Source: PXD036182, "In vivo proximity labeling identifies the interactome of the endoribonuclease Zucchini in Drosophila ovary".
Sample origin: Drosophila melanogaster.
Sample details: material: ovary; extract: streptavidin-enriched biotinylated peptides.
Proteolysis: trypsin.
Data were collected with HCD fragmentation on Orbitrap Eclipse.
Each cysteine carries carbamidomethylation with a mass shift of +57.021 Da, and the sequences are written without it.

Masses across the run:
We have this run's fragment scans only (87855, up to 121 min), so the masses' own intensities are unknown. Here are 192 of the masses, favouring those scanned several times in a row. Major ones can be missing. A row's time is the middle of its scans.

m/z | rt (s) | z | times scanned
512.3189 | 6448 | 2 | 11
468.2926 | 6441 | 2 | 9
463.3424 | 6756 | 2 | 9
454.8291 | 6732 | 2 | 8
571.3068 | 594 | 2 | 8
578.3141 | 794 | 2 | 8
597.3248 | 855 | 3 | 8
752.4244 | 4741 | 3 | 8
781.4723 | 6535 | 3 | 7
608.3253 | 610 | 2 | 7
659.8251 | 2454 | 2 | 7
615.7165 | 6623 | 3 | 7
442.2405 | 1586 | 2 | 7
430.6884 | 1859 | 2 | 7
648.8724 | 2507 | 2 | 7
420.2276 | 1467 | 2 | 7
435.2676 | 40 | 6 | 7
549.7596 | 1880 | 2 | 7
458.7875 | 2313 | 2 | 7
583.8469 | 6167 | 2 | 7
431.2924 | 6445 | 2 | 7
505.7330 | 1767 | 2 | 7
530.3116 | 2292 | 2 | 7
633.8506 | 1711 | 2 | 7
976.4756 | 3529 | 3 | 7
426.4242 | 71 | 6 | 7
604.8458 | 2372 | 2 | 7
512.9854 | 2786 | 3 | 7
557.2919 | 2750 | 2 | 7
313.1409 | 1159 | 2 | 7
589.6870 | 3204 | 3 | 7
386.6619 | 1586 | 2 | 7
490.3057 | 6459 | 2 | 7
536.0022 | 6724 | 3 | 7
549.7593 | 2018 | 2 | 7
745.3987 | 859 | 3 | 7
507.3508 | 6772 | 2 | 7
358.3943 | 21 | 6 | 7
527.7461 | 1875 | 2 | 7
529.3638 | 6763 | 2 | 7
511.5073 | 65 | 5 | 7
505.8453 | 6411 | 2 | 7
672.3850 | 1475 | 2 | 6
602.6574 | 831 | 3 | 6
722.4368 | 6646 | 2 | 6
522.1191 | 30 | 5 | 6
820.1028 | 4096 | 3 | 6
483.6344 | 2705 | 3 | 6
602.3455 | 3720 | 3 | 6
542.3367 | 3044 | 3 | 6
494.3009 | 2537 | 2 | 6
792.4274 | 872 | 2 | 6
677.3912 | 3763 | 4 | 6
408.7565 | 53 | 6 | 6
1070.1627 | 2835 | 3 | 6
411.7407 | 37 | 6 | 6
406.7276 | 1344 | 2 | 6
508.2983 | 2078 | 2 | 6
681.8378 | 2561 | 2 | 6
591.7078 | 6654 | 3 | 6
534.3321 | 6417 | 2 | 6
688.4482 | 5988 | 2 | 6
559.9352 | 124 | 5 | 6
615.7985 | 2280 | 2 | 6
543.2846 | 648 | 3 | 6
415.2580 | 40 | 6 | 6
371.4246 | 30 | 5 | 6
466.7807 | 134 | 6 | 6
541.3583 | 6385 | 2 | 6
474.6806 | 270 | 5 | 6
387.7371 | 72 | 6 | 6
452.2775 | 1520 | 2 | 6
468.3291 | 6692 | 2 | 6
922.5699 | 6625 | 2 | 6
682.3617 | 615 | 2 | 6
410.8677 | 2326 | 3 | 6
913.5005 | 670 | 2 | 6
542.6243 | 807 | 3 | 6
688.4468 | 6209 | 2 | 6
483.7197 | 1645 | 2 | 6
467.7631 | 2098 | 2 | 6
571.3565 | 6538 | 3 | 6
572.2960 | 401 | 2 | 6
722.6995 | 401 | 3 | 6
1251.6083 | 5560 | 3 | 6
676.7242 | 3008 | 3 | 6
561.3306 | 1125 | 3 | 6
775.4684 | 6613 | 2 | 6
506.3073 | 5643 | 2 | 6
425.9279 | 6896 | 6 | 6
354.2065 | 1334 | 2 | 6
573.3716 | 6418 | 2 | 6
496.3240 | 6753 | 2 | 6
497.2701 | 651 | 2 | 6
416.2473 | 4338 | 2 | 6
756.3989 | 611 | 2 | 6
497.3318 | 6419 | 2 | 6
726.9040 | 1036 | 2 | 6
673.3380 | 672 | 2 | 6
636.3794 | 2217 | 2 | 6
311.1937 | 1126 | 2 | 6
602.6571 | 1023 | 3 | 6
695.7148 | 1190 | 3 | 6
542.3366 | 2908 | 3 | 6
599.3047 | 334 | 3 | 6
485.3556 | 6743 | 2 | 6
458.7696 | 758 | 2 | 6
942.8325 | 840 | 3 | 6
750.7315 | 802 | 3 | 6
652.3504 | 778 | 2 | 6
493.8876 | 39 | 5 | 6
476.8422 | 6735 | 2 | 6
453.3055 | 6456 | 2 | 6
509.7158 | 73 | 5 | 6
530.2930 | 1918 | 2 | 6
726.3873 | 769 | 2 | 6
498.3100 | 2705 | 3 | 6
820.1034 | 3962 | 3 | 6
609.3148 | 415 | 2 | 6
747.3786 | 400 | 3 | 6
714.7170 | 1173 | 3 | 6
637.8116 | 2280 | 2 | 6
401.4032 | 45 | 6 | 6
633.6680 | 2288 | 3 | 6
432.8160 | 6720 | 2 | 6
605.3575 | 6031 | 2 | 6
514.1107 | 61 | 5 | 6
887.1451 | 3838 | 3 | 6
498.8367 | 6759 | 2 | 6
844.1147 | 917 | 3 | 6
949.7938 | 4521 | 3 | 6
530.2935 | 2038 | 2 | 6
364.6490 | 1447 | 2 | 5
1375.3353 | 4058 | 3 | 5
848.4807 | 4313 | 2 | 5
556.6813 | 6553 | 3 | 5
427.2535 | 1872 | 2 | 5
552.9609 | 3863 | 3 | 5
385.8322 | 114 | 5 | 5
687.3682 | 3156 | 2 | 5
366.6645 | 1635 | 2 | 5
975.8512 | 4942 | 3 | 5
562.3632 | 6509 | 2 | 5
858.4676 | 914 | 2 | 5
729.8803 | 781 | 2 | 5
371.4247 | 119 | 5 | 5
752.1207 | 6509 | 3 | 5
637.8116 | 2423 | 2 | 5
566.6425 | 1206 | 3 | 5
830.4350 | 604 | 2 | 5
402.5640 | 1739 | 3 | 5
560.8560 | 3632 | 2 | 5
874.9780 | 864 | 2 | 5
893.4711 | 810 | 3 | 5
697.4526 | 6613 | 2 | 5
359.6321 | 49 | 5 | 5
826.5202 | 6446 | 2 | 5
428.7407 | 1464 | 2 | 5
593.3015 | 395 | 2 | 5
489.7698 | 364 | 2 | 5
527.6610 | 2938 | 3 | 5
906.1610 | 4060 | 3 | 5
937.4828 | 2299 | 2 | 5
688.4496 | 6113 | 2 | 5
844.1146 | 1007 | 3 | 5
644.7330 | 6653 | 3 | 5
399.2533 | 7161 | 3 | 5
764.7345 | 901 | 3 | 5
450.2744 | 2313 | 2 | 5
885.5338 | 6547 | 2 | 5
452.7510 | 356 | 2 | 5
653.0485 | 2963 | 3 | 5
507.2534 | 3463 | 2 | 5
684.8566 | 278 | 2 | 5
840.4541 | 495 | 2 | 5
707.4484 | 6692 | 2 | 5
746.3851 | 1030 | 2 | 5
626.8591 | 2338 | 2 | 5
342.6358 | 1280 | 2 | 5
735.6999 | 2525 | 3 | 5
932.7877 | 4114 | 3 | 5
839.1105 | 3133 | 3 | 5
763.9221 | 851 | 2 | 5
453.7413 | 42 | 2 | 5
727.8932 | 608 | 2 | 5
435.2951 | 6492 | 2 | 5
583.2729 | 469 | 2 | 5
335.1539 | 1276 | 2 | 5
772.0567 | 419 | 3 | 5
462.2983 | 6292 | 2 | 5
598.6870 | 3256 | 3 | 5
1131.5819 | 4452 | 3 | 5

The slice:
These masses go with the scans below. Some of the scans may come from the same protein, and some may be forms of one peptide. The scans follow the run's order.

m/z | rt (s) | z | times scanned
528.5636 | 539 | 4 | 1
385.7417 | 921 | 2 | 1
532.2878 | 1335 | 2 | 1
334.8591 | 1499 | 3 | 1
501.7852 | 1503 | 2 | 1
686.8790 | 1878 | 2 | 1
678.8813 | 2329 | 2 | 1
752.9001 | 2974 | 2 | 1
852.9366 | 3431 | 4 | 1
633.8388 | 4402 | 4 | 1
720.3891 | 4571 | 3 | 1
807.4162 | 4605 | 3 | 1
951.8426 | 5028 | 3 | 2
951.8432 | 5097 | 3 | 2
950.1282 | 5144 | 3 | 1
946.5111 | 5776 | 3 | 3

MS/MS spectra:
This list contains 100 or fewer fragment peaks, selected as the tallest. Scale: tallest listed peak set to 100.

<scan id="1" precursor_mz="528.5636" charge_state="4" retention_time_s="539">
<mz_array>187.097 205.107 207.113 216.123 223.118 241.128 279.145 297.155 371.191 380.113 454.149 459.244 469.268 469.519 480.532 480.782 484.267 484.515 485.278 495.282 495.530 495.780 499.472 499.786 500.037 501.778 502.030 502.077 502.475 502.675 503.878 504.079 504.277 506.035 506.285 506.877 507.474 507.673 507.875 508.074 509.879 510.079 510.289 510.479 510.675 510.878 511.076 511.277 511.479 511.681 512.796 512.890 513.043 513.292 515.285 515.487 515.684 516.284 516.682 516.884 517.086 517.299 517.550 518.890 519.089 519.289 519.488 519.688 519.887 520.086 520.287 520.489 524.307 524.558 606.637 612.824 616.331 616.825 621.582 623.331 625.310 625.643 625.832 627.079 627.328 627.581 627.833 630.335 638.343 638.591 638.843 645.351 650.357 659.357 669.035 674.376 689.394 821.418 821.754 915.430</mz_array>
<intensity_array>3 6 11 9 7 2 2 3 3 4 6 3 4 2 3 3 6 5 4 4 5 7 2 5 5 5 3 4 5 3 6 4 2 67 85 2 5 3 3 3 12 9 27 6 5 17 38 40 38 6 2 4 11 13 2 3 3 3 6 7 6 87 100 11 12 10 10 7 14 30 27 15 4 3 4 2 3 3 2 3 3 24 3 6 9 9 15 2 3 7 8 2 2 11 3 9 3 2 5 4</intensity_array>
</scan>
Matched peaks: none made
Top hit: no confident match

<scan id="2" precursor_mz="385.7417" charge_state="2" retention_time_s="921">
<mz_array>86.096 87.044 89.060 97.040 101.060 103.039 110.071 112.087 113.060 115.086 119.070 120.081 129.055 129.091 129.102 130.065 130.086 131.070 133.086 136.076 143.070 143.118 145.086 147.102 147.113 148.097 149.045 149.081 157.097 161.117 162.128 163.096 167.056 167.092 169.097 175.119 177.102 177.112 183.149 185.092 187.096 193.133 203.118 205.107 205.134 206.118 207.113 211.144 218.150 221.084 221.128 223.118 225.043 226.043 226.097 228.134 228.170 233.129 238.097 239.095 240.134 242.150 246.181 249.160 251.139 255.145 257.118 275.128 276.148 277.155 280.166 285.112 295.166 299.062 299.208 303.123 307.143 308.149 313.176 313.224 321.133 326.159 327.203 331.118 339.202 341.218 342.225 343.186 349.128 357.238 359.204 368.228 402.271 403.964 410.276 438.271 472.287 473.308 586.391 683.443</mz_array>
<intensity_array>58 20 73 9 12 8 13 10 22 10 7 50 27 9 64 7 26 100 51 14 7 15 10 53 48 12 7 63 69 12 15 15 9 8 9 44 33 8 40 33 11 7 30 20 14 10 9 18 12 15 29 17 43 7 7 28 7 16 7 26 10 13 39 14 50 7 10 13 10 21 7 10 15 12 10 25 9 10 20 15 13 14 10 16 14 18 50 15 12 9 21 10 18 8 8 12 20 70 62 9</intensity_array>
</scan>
Matched peaks: 147.113: y_1 +K; 246.181: y_2 +V; 402.271: y_4 +GV; 473.308: y_5 +A; 586.391: y_6 +L; 683.443: y_7 +P; 342.225: y_7++; 185.092: b_2 +SP; 129.102: y_1-H2O; 130.086: y_1-NH3; 228.170: y_2-H2O; 280.166: b_3-H2O; 157.097: a_2; 228.134: AGV internal; 242.150: LAG internal; 327.203: AGVV internal; 339.202: PLAG internal; 341.218: LAGV internal; 438.271: PLAGV internal; 86.096: imm L/I
Top hit: SPLAGVVK
Confidence: 0.99

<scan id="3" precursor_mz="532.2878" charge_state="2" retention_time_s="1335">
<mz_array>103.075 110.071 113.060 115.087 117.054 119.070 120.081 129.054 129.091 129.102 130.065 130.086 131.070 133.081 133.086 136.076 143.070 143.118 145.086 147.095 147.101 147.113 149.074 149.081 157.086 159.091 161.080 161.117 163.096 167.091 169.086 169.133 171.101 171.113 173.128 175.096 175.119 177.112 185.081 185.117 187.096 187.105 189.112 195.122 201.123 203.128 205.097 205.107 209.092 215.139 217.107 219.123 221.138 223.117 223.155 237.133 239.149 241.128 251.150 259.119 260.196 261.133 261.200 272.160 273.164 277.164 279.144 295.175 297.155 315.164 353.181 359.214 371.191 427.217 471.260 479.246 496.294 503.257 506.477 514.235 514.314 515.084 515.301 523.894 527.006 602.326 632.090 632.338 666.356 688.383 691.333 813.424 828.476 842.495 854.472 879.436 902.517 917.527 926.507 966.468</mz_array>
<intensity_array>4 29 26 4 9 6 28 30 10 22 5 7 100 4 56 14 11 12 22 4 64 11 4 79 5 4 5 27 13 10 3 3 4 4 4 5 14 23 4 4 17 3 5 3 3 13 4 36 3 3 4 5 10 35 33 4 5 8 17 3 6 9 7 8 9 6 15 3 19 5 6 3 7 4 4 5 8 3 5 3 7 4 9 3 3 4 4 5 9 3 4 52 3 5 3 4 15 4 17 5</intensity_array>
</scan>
Matched peaks: 175.119: y_1 +R; 666.356: y_6; 813.424: y_7 +F; 926.507: y_8 +I; 251.150: b_2 +HI; 223.155: a_2; 110.071: imm H; 120.081: imm F; 136.076: imm Y
Top hit: HIFGIYASR
Confidence: 0.95

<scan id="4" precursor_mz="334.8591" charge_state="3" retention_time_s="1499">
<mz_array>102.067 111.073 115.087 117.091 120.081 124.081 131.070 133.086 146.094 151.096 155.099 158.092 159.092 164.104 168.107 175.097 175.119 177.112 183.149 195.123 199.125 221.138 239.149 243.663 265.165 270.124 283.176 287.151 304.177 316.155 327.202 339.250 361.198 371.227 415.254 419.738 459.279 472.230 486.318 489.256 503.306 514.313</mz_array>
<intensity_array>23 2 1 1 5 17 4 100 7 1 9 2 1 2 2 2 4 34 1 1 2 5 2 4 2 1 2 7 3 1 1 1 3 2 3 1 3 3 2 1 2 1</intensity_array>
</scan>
Matched peaks: 175.119: y_1 +R; 361.198: y_2 +W; 489.256: y_3 +Q; 304.177: b_2 +FR; 514.313: b_4 +PL; 158.092: y_1-NH3; 472.230: y_3-NH3; 419.738: y_6-NH3++; 287.151: b_2-NH3; 486.318: a_4; 120.081: imm F; 159.092: imm W
Top hit: FRPLQWR
Confidence: 0.90

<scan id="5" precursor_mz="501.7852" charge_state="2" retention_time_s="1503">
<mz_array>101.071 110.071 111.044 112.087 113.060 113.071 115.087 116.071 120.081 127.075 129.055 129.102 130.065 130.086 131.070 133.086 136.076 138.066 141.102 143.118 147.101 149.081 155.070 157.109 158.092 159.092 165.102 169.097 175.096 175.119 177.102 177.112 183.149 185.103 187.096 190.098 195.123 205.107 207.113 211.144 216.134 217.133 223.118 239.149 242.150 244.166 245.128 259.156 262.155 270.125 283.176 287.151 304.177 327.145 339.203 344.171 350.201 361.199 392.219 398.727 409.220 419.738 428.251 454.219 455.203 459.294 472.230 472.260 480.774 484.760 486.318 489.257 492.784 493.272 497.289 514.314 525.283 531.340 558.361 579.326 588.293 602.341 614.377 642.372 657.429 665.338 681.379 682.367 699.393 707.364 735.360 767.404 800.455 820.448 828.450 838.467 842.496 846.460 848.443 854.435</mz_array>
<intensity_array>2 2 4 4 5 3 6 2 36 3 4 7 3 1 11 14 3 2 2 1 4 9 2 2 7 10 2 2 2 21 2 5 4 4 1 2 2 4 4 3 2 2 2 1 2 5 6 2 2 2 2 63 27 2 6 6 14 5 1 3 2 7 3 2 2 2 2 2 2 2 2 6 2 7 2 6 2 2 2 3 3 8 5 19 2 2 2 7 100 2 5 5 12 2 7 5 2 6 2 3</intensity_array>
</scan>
Same neutral mass as scan 4, at another charge and at about the same time. The peaks in common include scan 4's b_2, b_4, y_1, y_2 and y_3.
Matched peaks: 175.119: y_1 +R; 361.199: y_2 +W; 489.257: y_3 +Q; 602.341: y_4 +L; 699.393: y_5 +P; 350.201: y_5++; 428.251: y_6++ +R; 304.177: b_2 +FR; 514.314: b_4 +PL; 642.372: b_5 +Q; 828.450: b_6 +W; 157.109: y_1-H2O; 158.092: y_1-NH3; 344.171: y_2-NH3; 472.230: y_3-NH3; 682.367: y_5-NH3; 838.467: y_6-NH3; 419.738: y_6-NH3++; 287.151: b_2-NH3; 497.289: b_4-NH3; 486.318: a_4; 614.377: a_5; 800.455: a_6; 492.784: prec-H2O++; 493.272: prec-NH3++; 183.149: PL-CO internal; 211.144: PL internal; 242.150: LQ internal; 339.203: PLQ internal; 525.283: PLQW internal; 101.071: imm Q; 112.087: imm R-NH3; 120.081: imm F; 159.092: imm W
Top hit: FRPLQWR
Confidence: 0.99

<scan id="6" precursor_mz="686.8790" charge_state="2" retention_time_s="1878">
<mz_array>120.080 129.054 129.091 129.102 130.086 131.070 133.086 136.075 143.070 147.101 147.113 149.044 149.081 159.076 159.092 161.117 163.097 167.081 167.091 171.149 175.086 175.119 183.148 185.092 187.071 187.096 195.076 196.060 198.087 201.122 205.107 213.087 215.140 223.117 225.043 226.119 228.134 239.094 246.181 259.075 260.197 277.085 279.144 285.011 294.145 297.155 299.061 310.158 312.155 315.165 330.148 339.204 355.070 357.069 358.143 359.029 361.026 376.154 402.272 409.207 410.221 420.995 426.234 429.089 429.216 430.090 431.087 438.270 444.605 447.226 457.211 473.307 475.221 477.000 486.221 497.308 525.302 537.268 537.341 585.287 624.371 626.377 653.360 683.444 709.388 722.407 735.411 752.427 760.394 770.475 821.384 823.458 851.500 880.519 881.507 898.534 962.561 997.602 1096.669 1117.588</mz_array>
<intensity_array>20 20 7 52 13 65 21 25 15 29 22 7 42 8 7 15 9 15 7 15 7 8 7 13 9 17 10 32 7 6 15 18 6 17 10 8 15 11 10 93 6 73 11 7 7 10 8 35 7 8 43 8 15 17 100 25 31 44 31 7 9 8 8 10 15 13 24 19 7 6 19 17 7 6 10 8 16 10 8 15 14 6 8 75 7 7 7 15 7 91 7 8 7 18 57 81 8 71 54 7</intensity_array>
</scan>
Compared with scan 2, the neutral mass is about 602.27 Da heavier. Shared peaks include that scan's y_1, y_2, y_4, y_5 and y_7.
Matched peaks: 147.113: y_1 +K; 246.181: y_2 +V; 402.272: y_4 +GV; 473.307: y_5 +A; 683.444: y_7 +PL; 770.475: y_8 +S; 898.534: y_9 +Q; 997.602: y_10 +V; 1096.669: y_11 +V; 277.085: b_2 +EM[+15.9949]; 376.154: b_3 +V; 475.221: b_4 +V; 129.102: y_1-H2O; 130.086: y_1-NH3; 880.519: y_9-H2O; 881.507: y_9-NH3; 213.087: b_2-CH4SO; 259.075: b_2-H2O; 312.155: b_3-CH4SO; 358.143: b_3-H2O; 457.211: b_4-H2O; 447.226: a_4; 167.081: SP-H2O internal; 185.092: SP internal; 228.134: VQ internal; 297.155: VQS-H2O internal; 315.165: VQS internal; 339.204: PLAG internal; 426.234: QSPL internal; 438.270: PLAGV internal; 537.341: PLAGVV internal
Top hit: EM[+15.9949]VVQSPLAGVVK
Confidence: 0.99

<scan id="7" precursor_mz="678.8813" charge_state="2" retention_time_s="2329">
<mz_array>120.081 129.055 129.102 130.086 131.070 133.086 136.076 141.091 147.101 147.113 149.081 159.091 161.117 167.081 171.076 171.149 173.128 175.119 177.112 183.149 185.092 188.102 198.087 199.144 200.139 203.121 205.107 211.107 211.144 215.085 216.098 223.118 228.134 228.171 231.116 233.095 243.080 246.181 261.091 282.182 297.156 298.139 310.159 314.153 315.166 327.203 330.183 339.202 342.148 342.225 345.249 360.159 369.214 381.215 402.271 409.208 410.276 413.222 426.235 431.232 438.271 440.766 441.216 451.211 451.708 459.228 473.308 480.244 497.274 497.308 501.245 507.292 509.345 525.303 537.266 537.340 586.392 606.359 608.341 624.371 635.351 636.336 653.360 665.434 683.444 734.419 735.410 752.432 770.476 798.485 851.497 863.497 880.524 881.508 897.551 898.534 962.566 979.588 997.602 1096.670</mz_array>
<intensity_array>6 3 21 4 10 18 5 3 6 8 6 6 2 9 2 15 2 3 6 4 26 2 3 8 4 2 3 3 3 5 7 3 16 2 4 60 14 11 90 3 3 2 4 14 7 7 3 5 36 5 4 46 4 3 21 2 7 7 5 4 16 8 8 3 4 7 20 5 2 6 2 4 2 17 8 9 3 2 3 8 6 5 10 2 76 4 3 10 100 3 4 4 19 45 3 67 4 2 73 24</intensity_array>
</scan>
Relative to scan 6, this peptide measures about 16.00 Da lighter. Recurring here: that scan's y_2, y_4, y_5, y_7, y_8, y_9, y_10 and y_11. Moved by the same mass: that scan's b_2 to 261.091, b_3 to 360.159, b_4 to 459.228.
Matched peaks: 147.113: y_1 +K; 246.181: y_2 +V; 345.249: y_3 +V; 402.271: y_4 +G; 473.308: y_5 +A; 586.392: y_6 +L; 683.444: y_7 +P; 342.225: y_7++; 770.476: y_8 +S; 898.534: y_9 +Q; 997.602: y_10 +V; 1096.670: y_11 +V; 261.091: b_2 +EM; 360.159: b_3 +V; 459.228: b_4 +V; 129.102: y_1-H2O; 130.086: y_1-NH3; 228.171: y_2-H2O; 880.524: y_9-H2O; 881.508: y_9-NH3; 440.766: y_9-H2O++; 979.588: y_10-H2O; 243.080: b_2-H2O; 342.148: b_3-H2O; 441.216: b_4-H2O; 233.095: a_2; 431.232: a_4; 167.081: SP-H2O internal; 171.149: VV-CO internal; 183.149: PL-CO internal; 185.092: SP internal; 188.102: QS-CO internal; 198.087: QS-H2O internal; 199.144: VV internal; 200.139: VQ-CO internal; 203.121: MV-CO internal; 211.144: PL internal; 216.098: QS internal; 228.134: VQ internal; 231.116: MV internal; 282.182: PLA internal; 297.156: VQS-H2O internal; 315.166: VQS internal; 327.203: VVQ internal; 330.183: MVV internal; 339.202: PLAG internal; 369.214: SPLA internal; 426.235: QSPL internal; 438.271: PLAGV internal; 537.340: PLAGVV internal
Top hit: EMVVQSPLAGVVK
Confidence: 0.99

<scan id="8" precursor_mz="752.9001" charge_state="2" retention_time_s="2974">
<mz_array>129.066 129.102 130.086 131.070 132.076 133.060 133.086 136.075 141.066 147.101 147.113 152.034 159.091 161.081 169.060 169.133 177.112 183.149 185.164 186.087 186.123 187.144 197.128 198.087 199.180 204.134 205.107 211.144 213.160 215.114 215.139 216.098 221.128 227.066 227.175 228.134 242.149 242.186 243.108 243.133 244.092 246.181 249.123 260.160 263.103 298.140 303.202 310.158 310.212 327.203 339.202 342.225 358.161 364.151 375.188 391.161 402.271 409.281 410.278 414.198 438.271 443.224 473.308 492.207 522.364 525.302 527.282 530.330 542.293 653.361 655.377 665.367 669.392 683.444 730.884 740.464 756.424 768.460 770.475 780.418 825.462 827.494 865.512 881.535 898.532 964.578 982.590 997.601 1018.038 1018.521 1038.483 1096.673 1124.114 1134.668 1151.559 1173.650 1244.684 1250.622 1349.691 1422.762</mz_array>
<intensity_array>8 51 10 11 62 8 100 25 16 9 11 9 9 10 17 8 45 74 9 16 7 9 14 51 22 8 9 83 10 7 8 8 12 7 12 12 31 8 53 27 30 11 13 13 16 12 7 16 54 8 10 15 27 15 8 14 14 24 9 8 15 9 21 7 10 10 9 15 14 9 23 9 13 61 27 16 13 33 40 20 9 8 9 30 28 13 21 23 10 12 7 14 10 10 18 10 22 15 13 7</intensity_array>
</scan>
Matched peaks: 147.113: y_1 +K; 246.181: y_2 +V; 402.271: y_4 +GV; 473.308: y_5 +A; 683.444: y_7 +PL; 342.225: y_7++; 770.475: y_8 +S; 898.532: y_9 +Q; 997.601: y_10 +V; 1096.673: y_11 +V; 129.102: y_1-H2O; 130.086: y_1-NH3
Top hit: MEM[+15.9949]VVQSPLAGVVK via the M+1 peak
Confidence: 0.65
Also possible: M[+15.9949]EMVVQSPLAGVVK via the M+1 peak - 0.25
The peaks do not settle the modification site.

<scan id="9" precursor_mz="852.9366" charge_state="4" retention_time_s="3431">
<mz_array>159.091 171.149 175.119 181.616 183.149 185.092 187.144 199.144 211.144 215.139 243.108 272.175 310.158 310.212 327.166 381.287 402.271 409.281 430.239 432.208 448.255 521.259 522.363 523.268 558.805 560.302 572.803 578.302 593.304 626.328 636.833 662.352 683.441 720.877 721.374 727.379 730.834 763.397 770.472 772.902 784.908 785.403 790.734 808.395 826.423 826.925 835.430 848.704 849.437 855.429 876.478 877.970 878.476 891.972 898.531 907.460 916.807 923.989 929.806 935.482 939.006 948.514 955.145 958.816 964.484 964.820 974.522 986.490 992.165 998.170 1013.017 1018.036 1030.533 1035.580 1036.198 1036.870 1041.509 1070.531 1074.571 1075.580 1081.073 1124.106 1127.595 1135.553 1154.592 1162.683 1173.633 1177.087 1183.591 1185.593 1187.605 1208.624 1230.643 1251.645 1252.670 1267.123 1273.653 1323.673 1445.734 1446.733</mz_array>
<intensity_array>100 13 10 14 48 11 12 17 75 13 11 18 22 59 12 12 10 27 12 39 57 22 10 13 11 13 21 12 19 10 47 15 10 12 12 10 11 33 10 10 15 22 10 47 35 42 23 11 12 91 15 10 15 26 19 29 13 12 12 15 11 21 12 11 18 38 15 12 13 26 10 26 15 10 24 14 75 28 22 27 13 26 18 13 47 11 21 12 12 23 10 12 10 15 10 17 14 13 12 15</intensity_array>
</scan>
Matched peaks: 448.255: y_4; 662.352: y_6 +VD; 763.397: y_7 +T; 876.478: y_8 +L; 1183.591: y_11 +SGY; 1035.580: b_9; 923.989: b_17++; 1185.593: b_22++; 790.734: b_22+++; 1267.123: b_23++ +Y; 1323.673: b_24++ +L; 430.239: y_8-NH3++; 578.302: b_5-H2O; 1177.087: b_22-NH3++
Top hit: [-17.0265]-QEVQKLARVVGSQFHGVESYSGYLTVDPGFK
Confidence: 0.90

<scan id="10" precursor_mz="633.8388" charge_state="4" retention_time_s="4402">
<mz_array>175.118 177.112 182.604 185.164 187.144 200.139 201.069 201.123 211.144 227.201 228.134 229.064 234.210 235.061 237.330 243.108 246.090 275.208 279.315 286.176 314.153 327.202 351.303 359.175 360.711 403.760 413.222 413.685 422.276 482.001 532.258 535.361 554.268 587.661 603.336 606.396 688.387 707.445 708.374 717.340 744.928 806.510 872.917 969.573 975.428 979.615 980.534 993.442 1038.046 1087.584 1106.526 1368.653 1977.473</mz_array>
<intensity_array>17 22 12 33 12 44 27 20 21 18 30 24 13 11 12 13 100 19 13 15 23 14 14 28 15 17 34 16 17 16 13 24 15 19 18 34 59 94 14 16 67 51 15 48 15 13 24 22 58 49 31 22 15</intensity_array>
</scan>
Matched peaks: 275.208: y_2 +KK; 422.276: y_3 +F; 535.361: y_4 +L; 606.396: y_5 +A; 707.445: y_6 +T; 806.510: y_7 +V; 403.760: y_7++; 969.573: y_8 +Y; 980.534: y_16++; 1038.046: y_17++ +D; 1087.584: y_18++ +V; 246.090: b_2 +MN; 359.175: b_3 +L; 229.064: b_2-NH3; 200.139: NL-CO internal; 201.123: SL internal; 228.134: NL internal; 286.176: TAL internal; 327.202: NLV internal
Top hit: MNLVDFERPNFSLYVTALFKK
Confidence: 0.99

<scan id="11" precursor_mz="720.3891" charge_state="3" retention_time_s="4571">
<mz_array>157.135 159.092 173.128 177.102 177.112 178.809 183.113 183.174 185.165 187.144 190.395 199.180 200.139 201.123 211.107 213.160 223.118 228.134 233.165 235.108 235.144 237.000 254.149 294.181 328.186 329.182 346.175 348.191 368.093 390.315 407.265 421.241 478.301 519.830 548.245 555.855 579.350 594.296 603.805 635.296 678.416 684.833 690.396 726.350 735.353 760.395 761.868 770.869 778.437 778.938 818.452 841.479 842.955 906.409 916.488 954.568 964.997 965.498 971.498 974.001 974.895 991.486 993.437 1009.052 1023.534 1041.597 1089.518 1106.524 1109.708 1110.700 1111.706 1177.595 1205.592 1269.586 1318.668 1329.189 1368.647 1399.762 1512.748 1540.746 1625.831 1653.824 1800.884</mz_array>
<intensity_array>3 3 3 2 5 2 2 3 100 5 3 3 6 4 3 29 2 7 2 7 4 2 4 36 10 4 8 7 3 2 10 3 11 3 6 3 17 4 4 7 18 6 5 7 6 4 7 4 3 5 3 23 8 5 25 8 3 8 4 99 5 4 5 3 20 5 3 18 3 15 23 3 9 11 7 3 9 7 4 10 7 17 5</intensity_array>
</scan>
Matched peaks: 294.181: y_2 +FK; 407.265: y_3 +L; 478.301: y_4 +A; 579.350: y_5 +T; 678.416: y_6 +V; 841.479: y_7 +Y; 421.241: y_7++; 954.568: y_8 +L; 1041.597: y_9 +S; 1399.762: y_12 +PNF; 778.437: y_13++ +R; 842.955: y_14++ +E; 916.488: y_15++ +F; 974.001: y_16++ +D; 1023.534: y_17++ +V; 213.160: b_2 +LV; 328.186: b_3 +D; 760.395: b_6 +FER; 971.498: b_8 +PN; 1205.592: b_10 +FS; 1318.668: b_11 +L; 964.997: y_16-H2O++; 965.498: y_16-NH3++; 594.296: b_10-H2O++; 185.165: a_2; 1177.595: a_10; 173.128: SL-CO internal; 183.113: SL-H2O internal; 201.123: SL internal; 235.108: FS internal; 348.191: FSL internal; 548.245: DFER internal; 778.938: y_13++ isotope
Top hit: LVDFERPNFSLYVTALFK
Confidence: 0.99

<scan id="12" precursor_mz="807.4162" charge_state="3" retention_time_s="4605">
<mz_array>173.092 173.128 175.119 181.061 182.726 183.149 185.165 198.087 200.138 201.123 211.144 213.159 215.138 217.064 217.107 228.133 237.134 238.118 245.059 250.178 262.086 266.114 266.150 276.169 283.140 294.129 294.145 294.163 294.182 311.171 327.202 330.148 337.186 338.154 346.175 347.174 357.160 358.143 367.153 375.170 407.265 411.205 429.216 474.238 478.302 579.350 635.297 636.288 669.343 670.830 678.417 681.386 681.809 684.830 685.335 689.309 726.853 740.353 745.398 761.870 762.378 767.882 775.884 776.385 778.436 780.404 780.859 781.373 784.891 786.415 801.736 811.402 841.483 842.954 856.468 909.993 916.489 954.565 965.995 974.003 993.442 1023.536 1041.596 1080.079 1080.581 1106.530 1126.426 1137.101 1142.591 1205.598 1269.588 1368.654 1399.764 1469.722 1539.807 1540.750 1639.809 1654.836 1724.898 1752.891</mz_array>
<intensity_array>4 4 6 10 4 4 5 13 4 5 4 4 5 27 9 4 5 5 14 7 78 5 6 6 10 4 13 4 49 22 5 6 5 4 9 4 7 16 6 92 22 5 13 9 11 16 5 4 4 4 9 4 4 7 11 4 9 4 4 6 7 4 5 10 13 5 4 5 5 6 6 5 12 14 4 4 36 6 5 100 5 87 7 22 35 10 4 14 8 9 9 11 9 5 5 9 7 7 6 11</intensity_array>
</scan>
Compared with scan 11, this peptide measures about 261.08 Da heavier. The peaks in common include scan 11's y_8, y_9, y_12, y_13++, y_14++, y_15++, y_16++ and y_17++. Moved by the same mass: that scan's b_2 to 474.238 (b_4 here).
Matched peaks: 294.182: y_2 +FK; 407.265: y_3 +L; 478.302: y_4 +A; 579.350: y_5 +T; 678.417: y_6 +V; 841.483: y_7 +Y; 954.565: y_8 +L; 1041.596: y_9 +S; 1399.764: y_12 +PNF; 778.436: y_13++ +R; 842.954: y_14++ +E; 916.489: y_15++ +F; 974.003: y_16++ +D; 1023.536: y_17++ +V; 1080.079: y_18++ +L; 1137.101: y_19++ +N; 262.086: b_2 +M[+15.9949]N; 375.170: b_3 +L; 474.238: b_4 +V; 276.169: y_2-H2O; 198.087: b_2-CH4SO; 245.059: b_2-NH3; 311.171: b_3-CH4SO; 357.160: b_3-H2O; 358.143: b_3-NH3; 681.809: b_11-NH3++; 781.373: b_13-H2O++; 347.174: a_3; 801.736: prec-NH3+++; 173.092: TA internal; 173.128: SL-CO internal; 185.165: LV-CO internal; 200.138: NL-CO internal; 201.123: SL internal; 213.159: LV internal; 228.133: NL internal; 327.202: NLV internal; 1080.581: y_18++ isotope
Top hit: M[+15.9949]NLVDFERPNFSLYVTALFK
Confidence: 0.99

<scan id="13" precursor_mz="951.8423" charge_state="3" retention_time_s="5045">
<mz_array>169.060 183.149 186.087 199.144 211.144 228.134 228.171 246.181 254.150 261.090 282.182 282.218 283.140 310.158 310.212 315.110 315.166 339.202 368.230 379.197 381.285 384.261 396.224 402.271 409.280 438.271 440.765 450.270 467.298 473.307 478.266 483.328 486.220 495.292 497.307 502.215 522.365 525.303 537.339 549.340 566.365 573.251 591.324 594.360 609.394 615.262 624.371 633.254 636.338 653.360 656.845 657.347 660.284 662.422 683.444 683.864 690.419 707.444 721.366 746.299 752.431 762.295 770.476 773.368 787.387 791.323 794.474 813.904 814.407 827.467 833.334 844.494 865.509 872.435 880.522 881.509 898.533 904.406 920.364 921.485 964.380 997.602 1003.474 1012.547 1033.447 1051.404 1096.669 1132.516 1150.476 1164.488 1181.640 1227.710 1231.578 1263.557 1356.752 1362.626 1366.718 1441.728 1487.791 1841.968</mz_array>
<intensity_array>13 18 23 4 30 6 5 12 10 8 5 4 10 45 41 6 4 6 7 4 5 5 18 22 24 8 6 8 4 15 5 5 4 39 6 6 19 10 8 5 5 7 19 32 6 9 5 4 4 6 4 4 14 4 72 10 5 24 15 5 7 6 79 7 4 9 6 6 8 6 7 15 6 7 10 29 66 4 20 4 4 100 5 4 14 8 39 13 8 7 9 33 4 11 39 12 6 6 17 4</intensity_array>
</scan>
Relative to scan 6, this peptide measures about 1480.76 Da heavier. The peaks in common include scan 6's y_2, y_4, y_5, y_7, y_8, y_9, y_10 and y_11.
Matched peaks: 246.181: y_2 +VK; 402.271: y_4 +GV; 473.307: y_5 +A; 683.444: y_7 +PL; 770.476: y_8 +S; 898.533: y_9 +Q; 997.602: y_10 +V; 1096.669: y_11 +V; 1227.710: y_12 +M; 1356.752: y_13 +E; 1487.791: y_14 +M; 1841.968: y_15 +K[+226.0776]; 921.485: y_15++; 186.087: b_2 +GQ; 283.140: b_3 +P; 396.224: b_4 +L; 495.292: b_5 +V; 594.360: b_6 +V; 707.444: b_7 +L; 794.474: b_8 +S; 865.509: b_9 +A; 1012.547: b_10 +M[+15.9949]; 1366.718: b_11 +K[+226.0776]; 683.864: b_11++; 813.904: b_13++ +ME; 228.171: y_2-H2O; 384.261: y_4-H2O; 880.522: y_9-H2O; 881.509: y_9-NH3; 440.765: y_9-H2O++; 169.060: b_2-NH3; 379.197: b_4-NH3; 478.266: b_5-NH3; 690.419: b_7-NH3; 368.230: a_4; 467.298: a_5; 566.365: a_6; 183.149: PL-CO internal; 199.144: VV internal; 211.144: PL internal; 228.134: VQ internal; 261.090: ME internal; 282.182: PLA internal; 310.212: PLV internal; 315.166: VQS internal; 339.202: QPL internal; 409.280: PLVV internal; 438.271: QPLV internal; 486.220: K[+226.0776]M internal; 502.215: M[+15.9949]K[+226.0776] internal; 522.365: PLVVL internal; 537.339: PLAGVV internal; 573.251: AM[+15.9949]K[+226.0776] internal; 609.394: PLVVLS internal; 615.262: K[+226.0776]ME internal; 633.254: M[+15.9949]K[+226.0776]M internal; 660.284: SAM[+15.9949]K[+226.0776] internal; 746.299: K[+226.0776]MEM internal; 762.295: M[+15.9949]K[+226.0776]ME internal; 814.407: b_13++ isotope
Top hit: GQPLVVLSAM[+15.9949]K[+226.0776]MEMVVQSPLAGVVK
Confidence: 0.90

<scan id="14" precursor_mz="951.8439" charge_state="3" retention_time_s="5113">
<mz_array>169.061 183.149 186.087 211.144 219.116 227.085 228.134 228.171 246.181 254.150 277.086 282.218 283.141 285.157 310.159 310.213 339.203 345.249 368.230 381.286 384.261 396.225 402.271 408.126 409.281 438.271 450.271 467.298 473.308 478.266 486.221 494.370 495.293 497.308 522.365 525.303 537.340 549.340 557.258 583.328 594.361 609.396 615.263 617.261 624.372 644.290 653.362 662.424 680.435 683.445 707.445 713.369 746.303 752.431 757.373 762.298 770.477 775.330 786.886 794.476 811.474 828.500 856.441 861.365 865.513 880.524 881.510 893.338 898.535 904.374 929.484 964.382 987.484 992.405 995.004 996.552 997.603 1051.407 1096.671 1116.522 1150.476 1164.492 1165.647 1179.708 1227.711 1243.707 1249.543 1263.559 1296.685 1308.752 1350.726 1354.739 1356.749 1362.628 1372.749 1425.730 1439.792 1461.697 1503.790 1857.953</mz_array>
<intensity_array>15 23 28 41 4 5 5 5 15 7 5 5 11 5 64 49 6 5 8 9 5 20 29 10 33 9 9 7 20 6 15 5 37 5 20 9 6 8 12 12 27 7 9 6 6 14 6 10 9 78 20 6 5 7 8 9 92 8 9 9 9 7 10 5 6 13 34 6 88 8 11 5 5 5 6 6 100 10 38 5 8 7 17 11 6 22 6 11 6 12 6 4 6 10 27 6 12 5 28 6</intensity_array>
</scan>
Same precursor as scan 13. A modification may sit on another residue here, which would move the fragments between the two sites. The peaks in common include scan 13's y_2, y_4, y_5, y_7, y_8, y_9, y_10 and y_11.
Matched peaks: 246.181: y_2 +VK; 345.249: y_3 +V; 402.271: y_4 +G; 473.308: y_5 +A; 683.445: y_7 +PL; 770.477: y_8 +S; 898.535: y_9 +Q; 997.603: y_10 +V; 1096.671: y_11 +V; 1243.707: y_12 +M[+15.9949]; 1372.749: y_13 +E; 1503.790: y_14 +M; 1857.953: y_15 +K[+226.0776]; 929.484: y_15++; 995.004: y_16++ +M; 186.087: b_2 +GQ; 283.141: b_3 +P; 396.225: b_4 +L; 495.293: b_5 +V; 594.361: b_6 +V; 707.445: b_7 +L; 794.476: b_8 +S; 865.513: b_9 +A; 996.552: b_10 +M; 1350.726: b_11 +K[+226.0776]; 228.171: y_2-H2O; 384.261: y_4-H2O; 880.524: y_9-H2O; 881.510: y_9-NH3; 1179.708: y_12-CH4SO; 1308.752: y_13-CH4SO; 1354.739: y_13-H2O; 1439.792: y_14-CH4SO; 169.061: b_2-NH3; 478.266: b_5-NH3; 368.230: a_4; 467.298: a_5; 183.149: PL-CO internal; 211.144: PL internal; 228.134: VQ internal; 277.086: EM[+15.9949] internal; 310.213: PLV internal; 339.203: QPL internal; 408.126: MEM[+15.9949] internal; 409.281: PLVV internal; 438.271: QPLV internal; 486.221: MK[+226.0776] internal; 522.365: PLVVL internal; 537.340: PLAGVV internal; 557.258: AMK[+226.0776] internal; 609.396: PLVVLS internal; 615.263: K[+226.0776]ME internal; 617.261: MK[+226.0776]M internal; 644.290: SAMK[+226.0776] internal; 746.303: MK[+226.0776]ME internal; 762.298: K[+226.0776]MEM[+15.9949] internal
Top hit: GQPLVVLSAMK[+226.0776]MEM[+15.9949]VVQSPLAGVVK
Confidence: 0.90

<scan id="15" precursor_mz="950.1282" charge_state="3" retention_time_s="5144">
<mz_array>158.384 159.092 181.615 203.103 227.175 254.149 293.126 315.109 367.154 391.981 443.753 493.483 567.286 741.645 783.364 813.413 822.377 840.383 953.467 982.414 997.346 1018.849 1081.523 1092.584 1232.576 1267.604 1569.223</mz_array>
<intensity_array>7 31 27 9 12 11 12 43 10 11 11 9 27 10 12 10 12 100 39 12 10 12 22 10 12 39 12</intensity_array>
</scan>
Matched peaks: 567.286: y_5; 783.364: y_7 +TD; 840.383: y_8 +G; 953.467: y_9 +L; 1081.523: y_10 +Q; 1267.604: y_11 +W; 227.175: b_2 +IL; 1092.584: b_10; 822.377: y_8-H2O; 159.092: imm W
Top hit: ILNTSYMVGITDCIWQLGTDFGTSR
Confidence: 0.90

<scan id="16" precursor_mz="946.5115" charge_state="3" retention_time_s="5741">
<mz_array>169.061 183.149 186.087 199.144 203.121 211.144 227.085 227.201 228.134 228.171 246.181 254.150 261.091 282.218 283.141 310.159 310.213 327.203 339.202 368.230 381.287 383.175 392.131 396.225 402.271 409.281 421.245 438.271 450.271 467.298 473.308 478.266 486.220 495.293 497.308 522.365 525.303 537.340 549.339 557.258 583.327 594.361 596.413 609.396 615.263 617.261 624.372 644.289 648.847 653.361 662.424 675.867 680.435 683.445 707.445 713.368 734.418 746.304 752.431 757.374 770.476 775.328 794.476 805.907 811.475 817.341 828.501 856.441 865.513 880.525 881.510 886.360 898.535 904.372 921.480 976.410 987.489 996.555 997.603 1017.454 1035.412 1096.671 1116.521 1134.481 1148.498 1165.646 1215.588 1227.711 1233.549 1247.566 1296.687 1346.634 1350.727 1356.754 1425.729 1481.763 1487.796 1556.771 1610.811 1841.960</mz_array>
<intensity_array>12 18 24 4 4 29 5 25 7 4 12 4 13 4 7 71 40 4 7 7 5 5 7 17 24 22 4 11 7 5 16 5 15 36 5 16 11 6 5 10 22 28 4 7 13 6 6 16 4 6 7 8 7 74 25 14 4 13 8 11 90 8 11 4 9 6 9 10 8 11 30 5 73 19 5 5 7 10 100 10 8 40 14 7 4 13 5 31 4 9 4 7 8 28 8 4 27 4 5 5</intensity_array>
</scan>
Against scan 13, this peptide measures about 15.99 Da lighter. Recurring here: scan 13's y_9, y_10, y_11, y_12, y_13, y_14, y_15 and y_15++. Moved by the same mass, divided by the ion's charge: scan 13's b_10 to 996.555, b_11 to 1350.727, b_11++ to 675.867, b_13++ to 805.907.
Matched peaks: 246.181: y_2 +VK; 402.271: y_4 +GV; 473.308: y_5 +A; 683.445: y_7 +PL; 770.476: y_8 +S; 898.535: y_9 +Q; 997.603: y_10 +V; 1096.671: y_11 +V; 1227.711: y_12 +M; 1356.754: y_13 +E; 1487.796: y_14 +M; 1841.960: y_15 +K[+226.0776]; 921.480: y_15++; 186.087: b_2 +GQ; 283.141: b_3 +P; 396.225: b_4 +L; 495.293: b_5 +V; 594.361: b_6 +V; 707.445: b_7 +L; 794.476: b_8 +S; 865.513: b_9 +A; 996.555: b_10 +M; 1350.727: b_11 +K[+226.0776]; 675.867: b_11++; 1481.763: b_12 +M; 1610.811: b_13 +E; 805.907: b_13++; 228.171: y_2-H2O; 880.525: y_9-H2O; 881.510: y_9-NH3; 169.061: b_2-NH3; 478.266: b_5-NH3; 368.230: a_4; 467.298: a_5; 183.149: PL-CO internal; 199.144: VV internal; 211.144: PL internal; 228.134: VQ internal; 261.091: ME internal; 310.213: PLV internal; 327.203: VVQ internal; 339.202: QPL internal; 392.131: MEM internal; 409.281: PLVV internal; 438.271: QPLV internal; 486.220: MK[+226.0776] internal; 522.365: PLVVL internal; 537.340: PLAGVV internal; 557.258: AMK[+226.0776] internal; 609.396: PLVVLS internal; 615.263: K[+226.0776]ME internal; 617.261: MK[+226.0776]M internal; 644.289: SAMK[+226.0776] internal; 746.304: MK[+226.0776]ME internal
Top hit: GQPLVVLSAMK[+226.0776]MEMVVQSPLAGVVK
Confidence: 0.90

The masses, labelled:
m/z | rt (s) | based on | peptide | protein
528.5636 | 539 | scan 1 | no label | -
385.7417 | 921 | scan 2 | SPLAGVVK | Pcb
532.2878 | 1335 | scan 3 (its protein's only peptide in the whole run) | HIFGIYASR | RhoGAP68F (rests on one peptide)
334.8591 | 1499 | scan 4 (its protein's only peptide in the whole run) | FRPLQWR | LD38375p (Q9VVC9) (rests on one peptide)
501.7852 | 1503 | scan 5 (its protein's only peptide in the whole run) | FRPLQWR | LD38375p (Q9VVC9) (rests on one peptide)
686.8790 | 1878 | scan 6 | EM[+15.9949]VVQSPLAGVVK | Pcb
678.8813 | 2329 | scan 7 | EMVVQSPLAGVVK | Pcb
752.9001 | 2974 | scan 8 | MEM[+15.9949]VVQSPLAGVVK via the M+1 peak (site uncertain) | Pcb
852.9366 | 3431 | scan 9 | [-17.0265]-QEVQKLARVVGSQFHGVESYSGYLTVDPGFK | Carboxypeptidase (Q9VDT5)
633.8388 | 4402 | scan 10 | MNLVDFERPNFSLYVTALFKK | Heparanase (Q9VE79)
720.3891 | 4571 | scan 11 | LVDFERPNFSLYVTALFK | Heparanase (Q9VE79)
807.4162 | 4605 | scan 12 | M[+15.9949]NLVDFERPNFSLYVTALFK | Heparanase (Q9VE79)
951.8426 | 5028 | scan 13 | GQPLVVLSAM[+15.9949]K[+226.0776]MEMVVQSPLAGVVK | Pcb
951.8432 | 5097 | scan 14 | GQPLVVLSAMK[+226.0776]MEM[+15.9949]VVQSPLAGVVK | Pcb
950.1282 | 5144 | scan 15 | ILNTSYMVGITDCIWQLGTDFGTSR | Heparanase (Q9VE79)
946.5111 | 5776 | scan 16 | GQPLVVLSAMK[+226.0776]MEMVVQSPLAGVVK | Pcb

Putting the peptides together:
- Scans 2, 6, 7, 8, 13, 14 and 16: 4 peptides of Pyruvate carboxylase (Pcb, Q0E9E2). These scans cover residues 1153-1177 of its 1197 residues.
- Scans 10, 11, 12 and 15: 4 peptides of Heparanase (Dmel\CG14309, Q9VE79). These scans cover residues 127-151 and 284-304 of its 966 residues.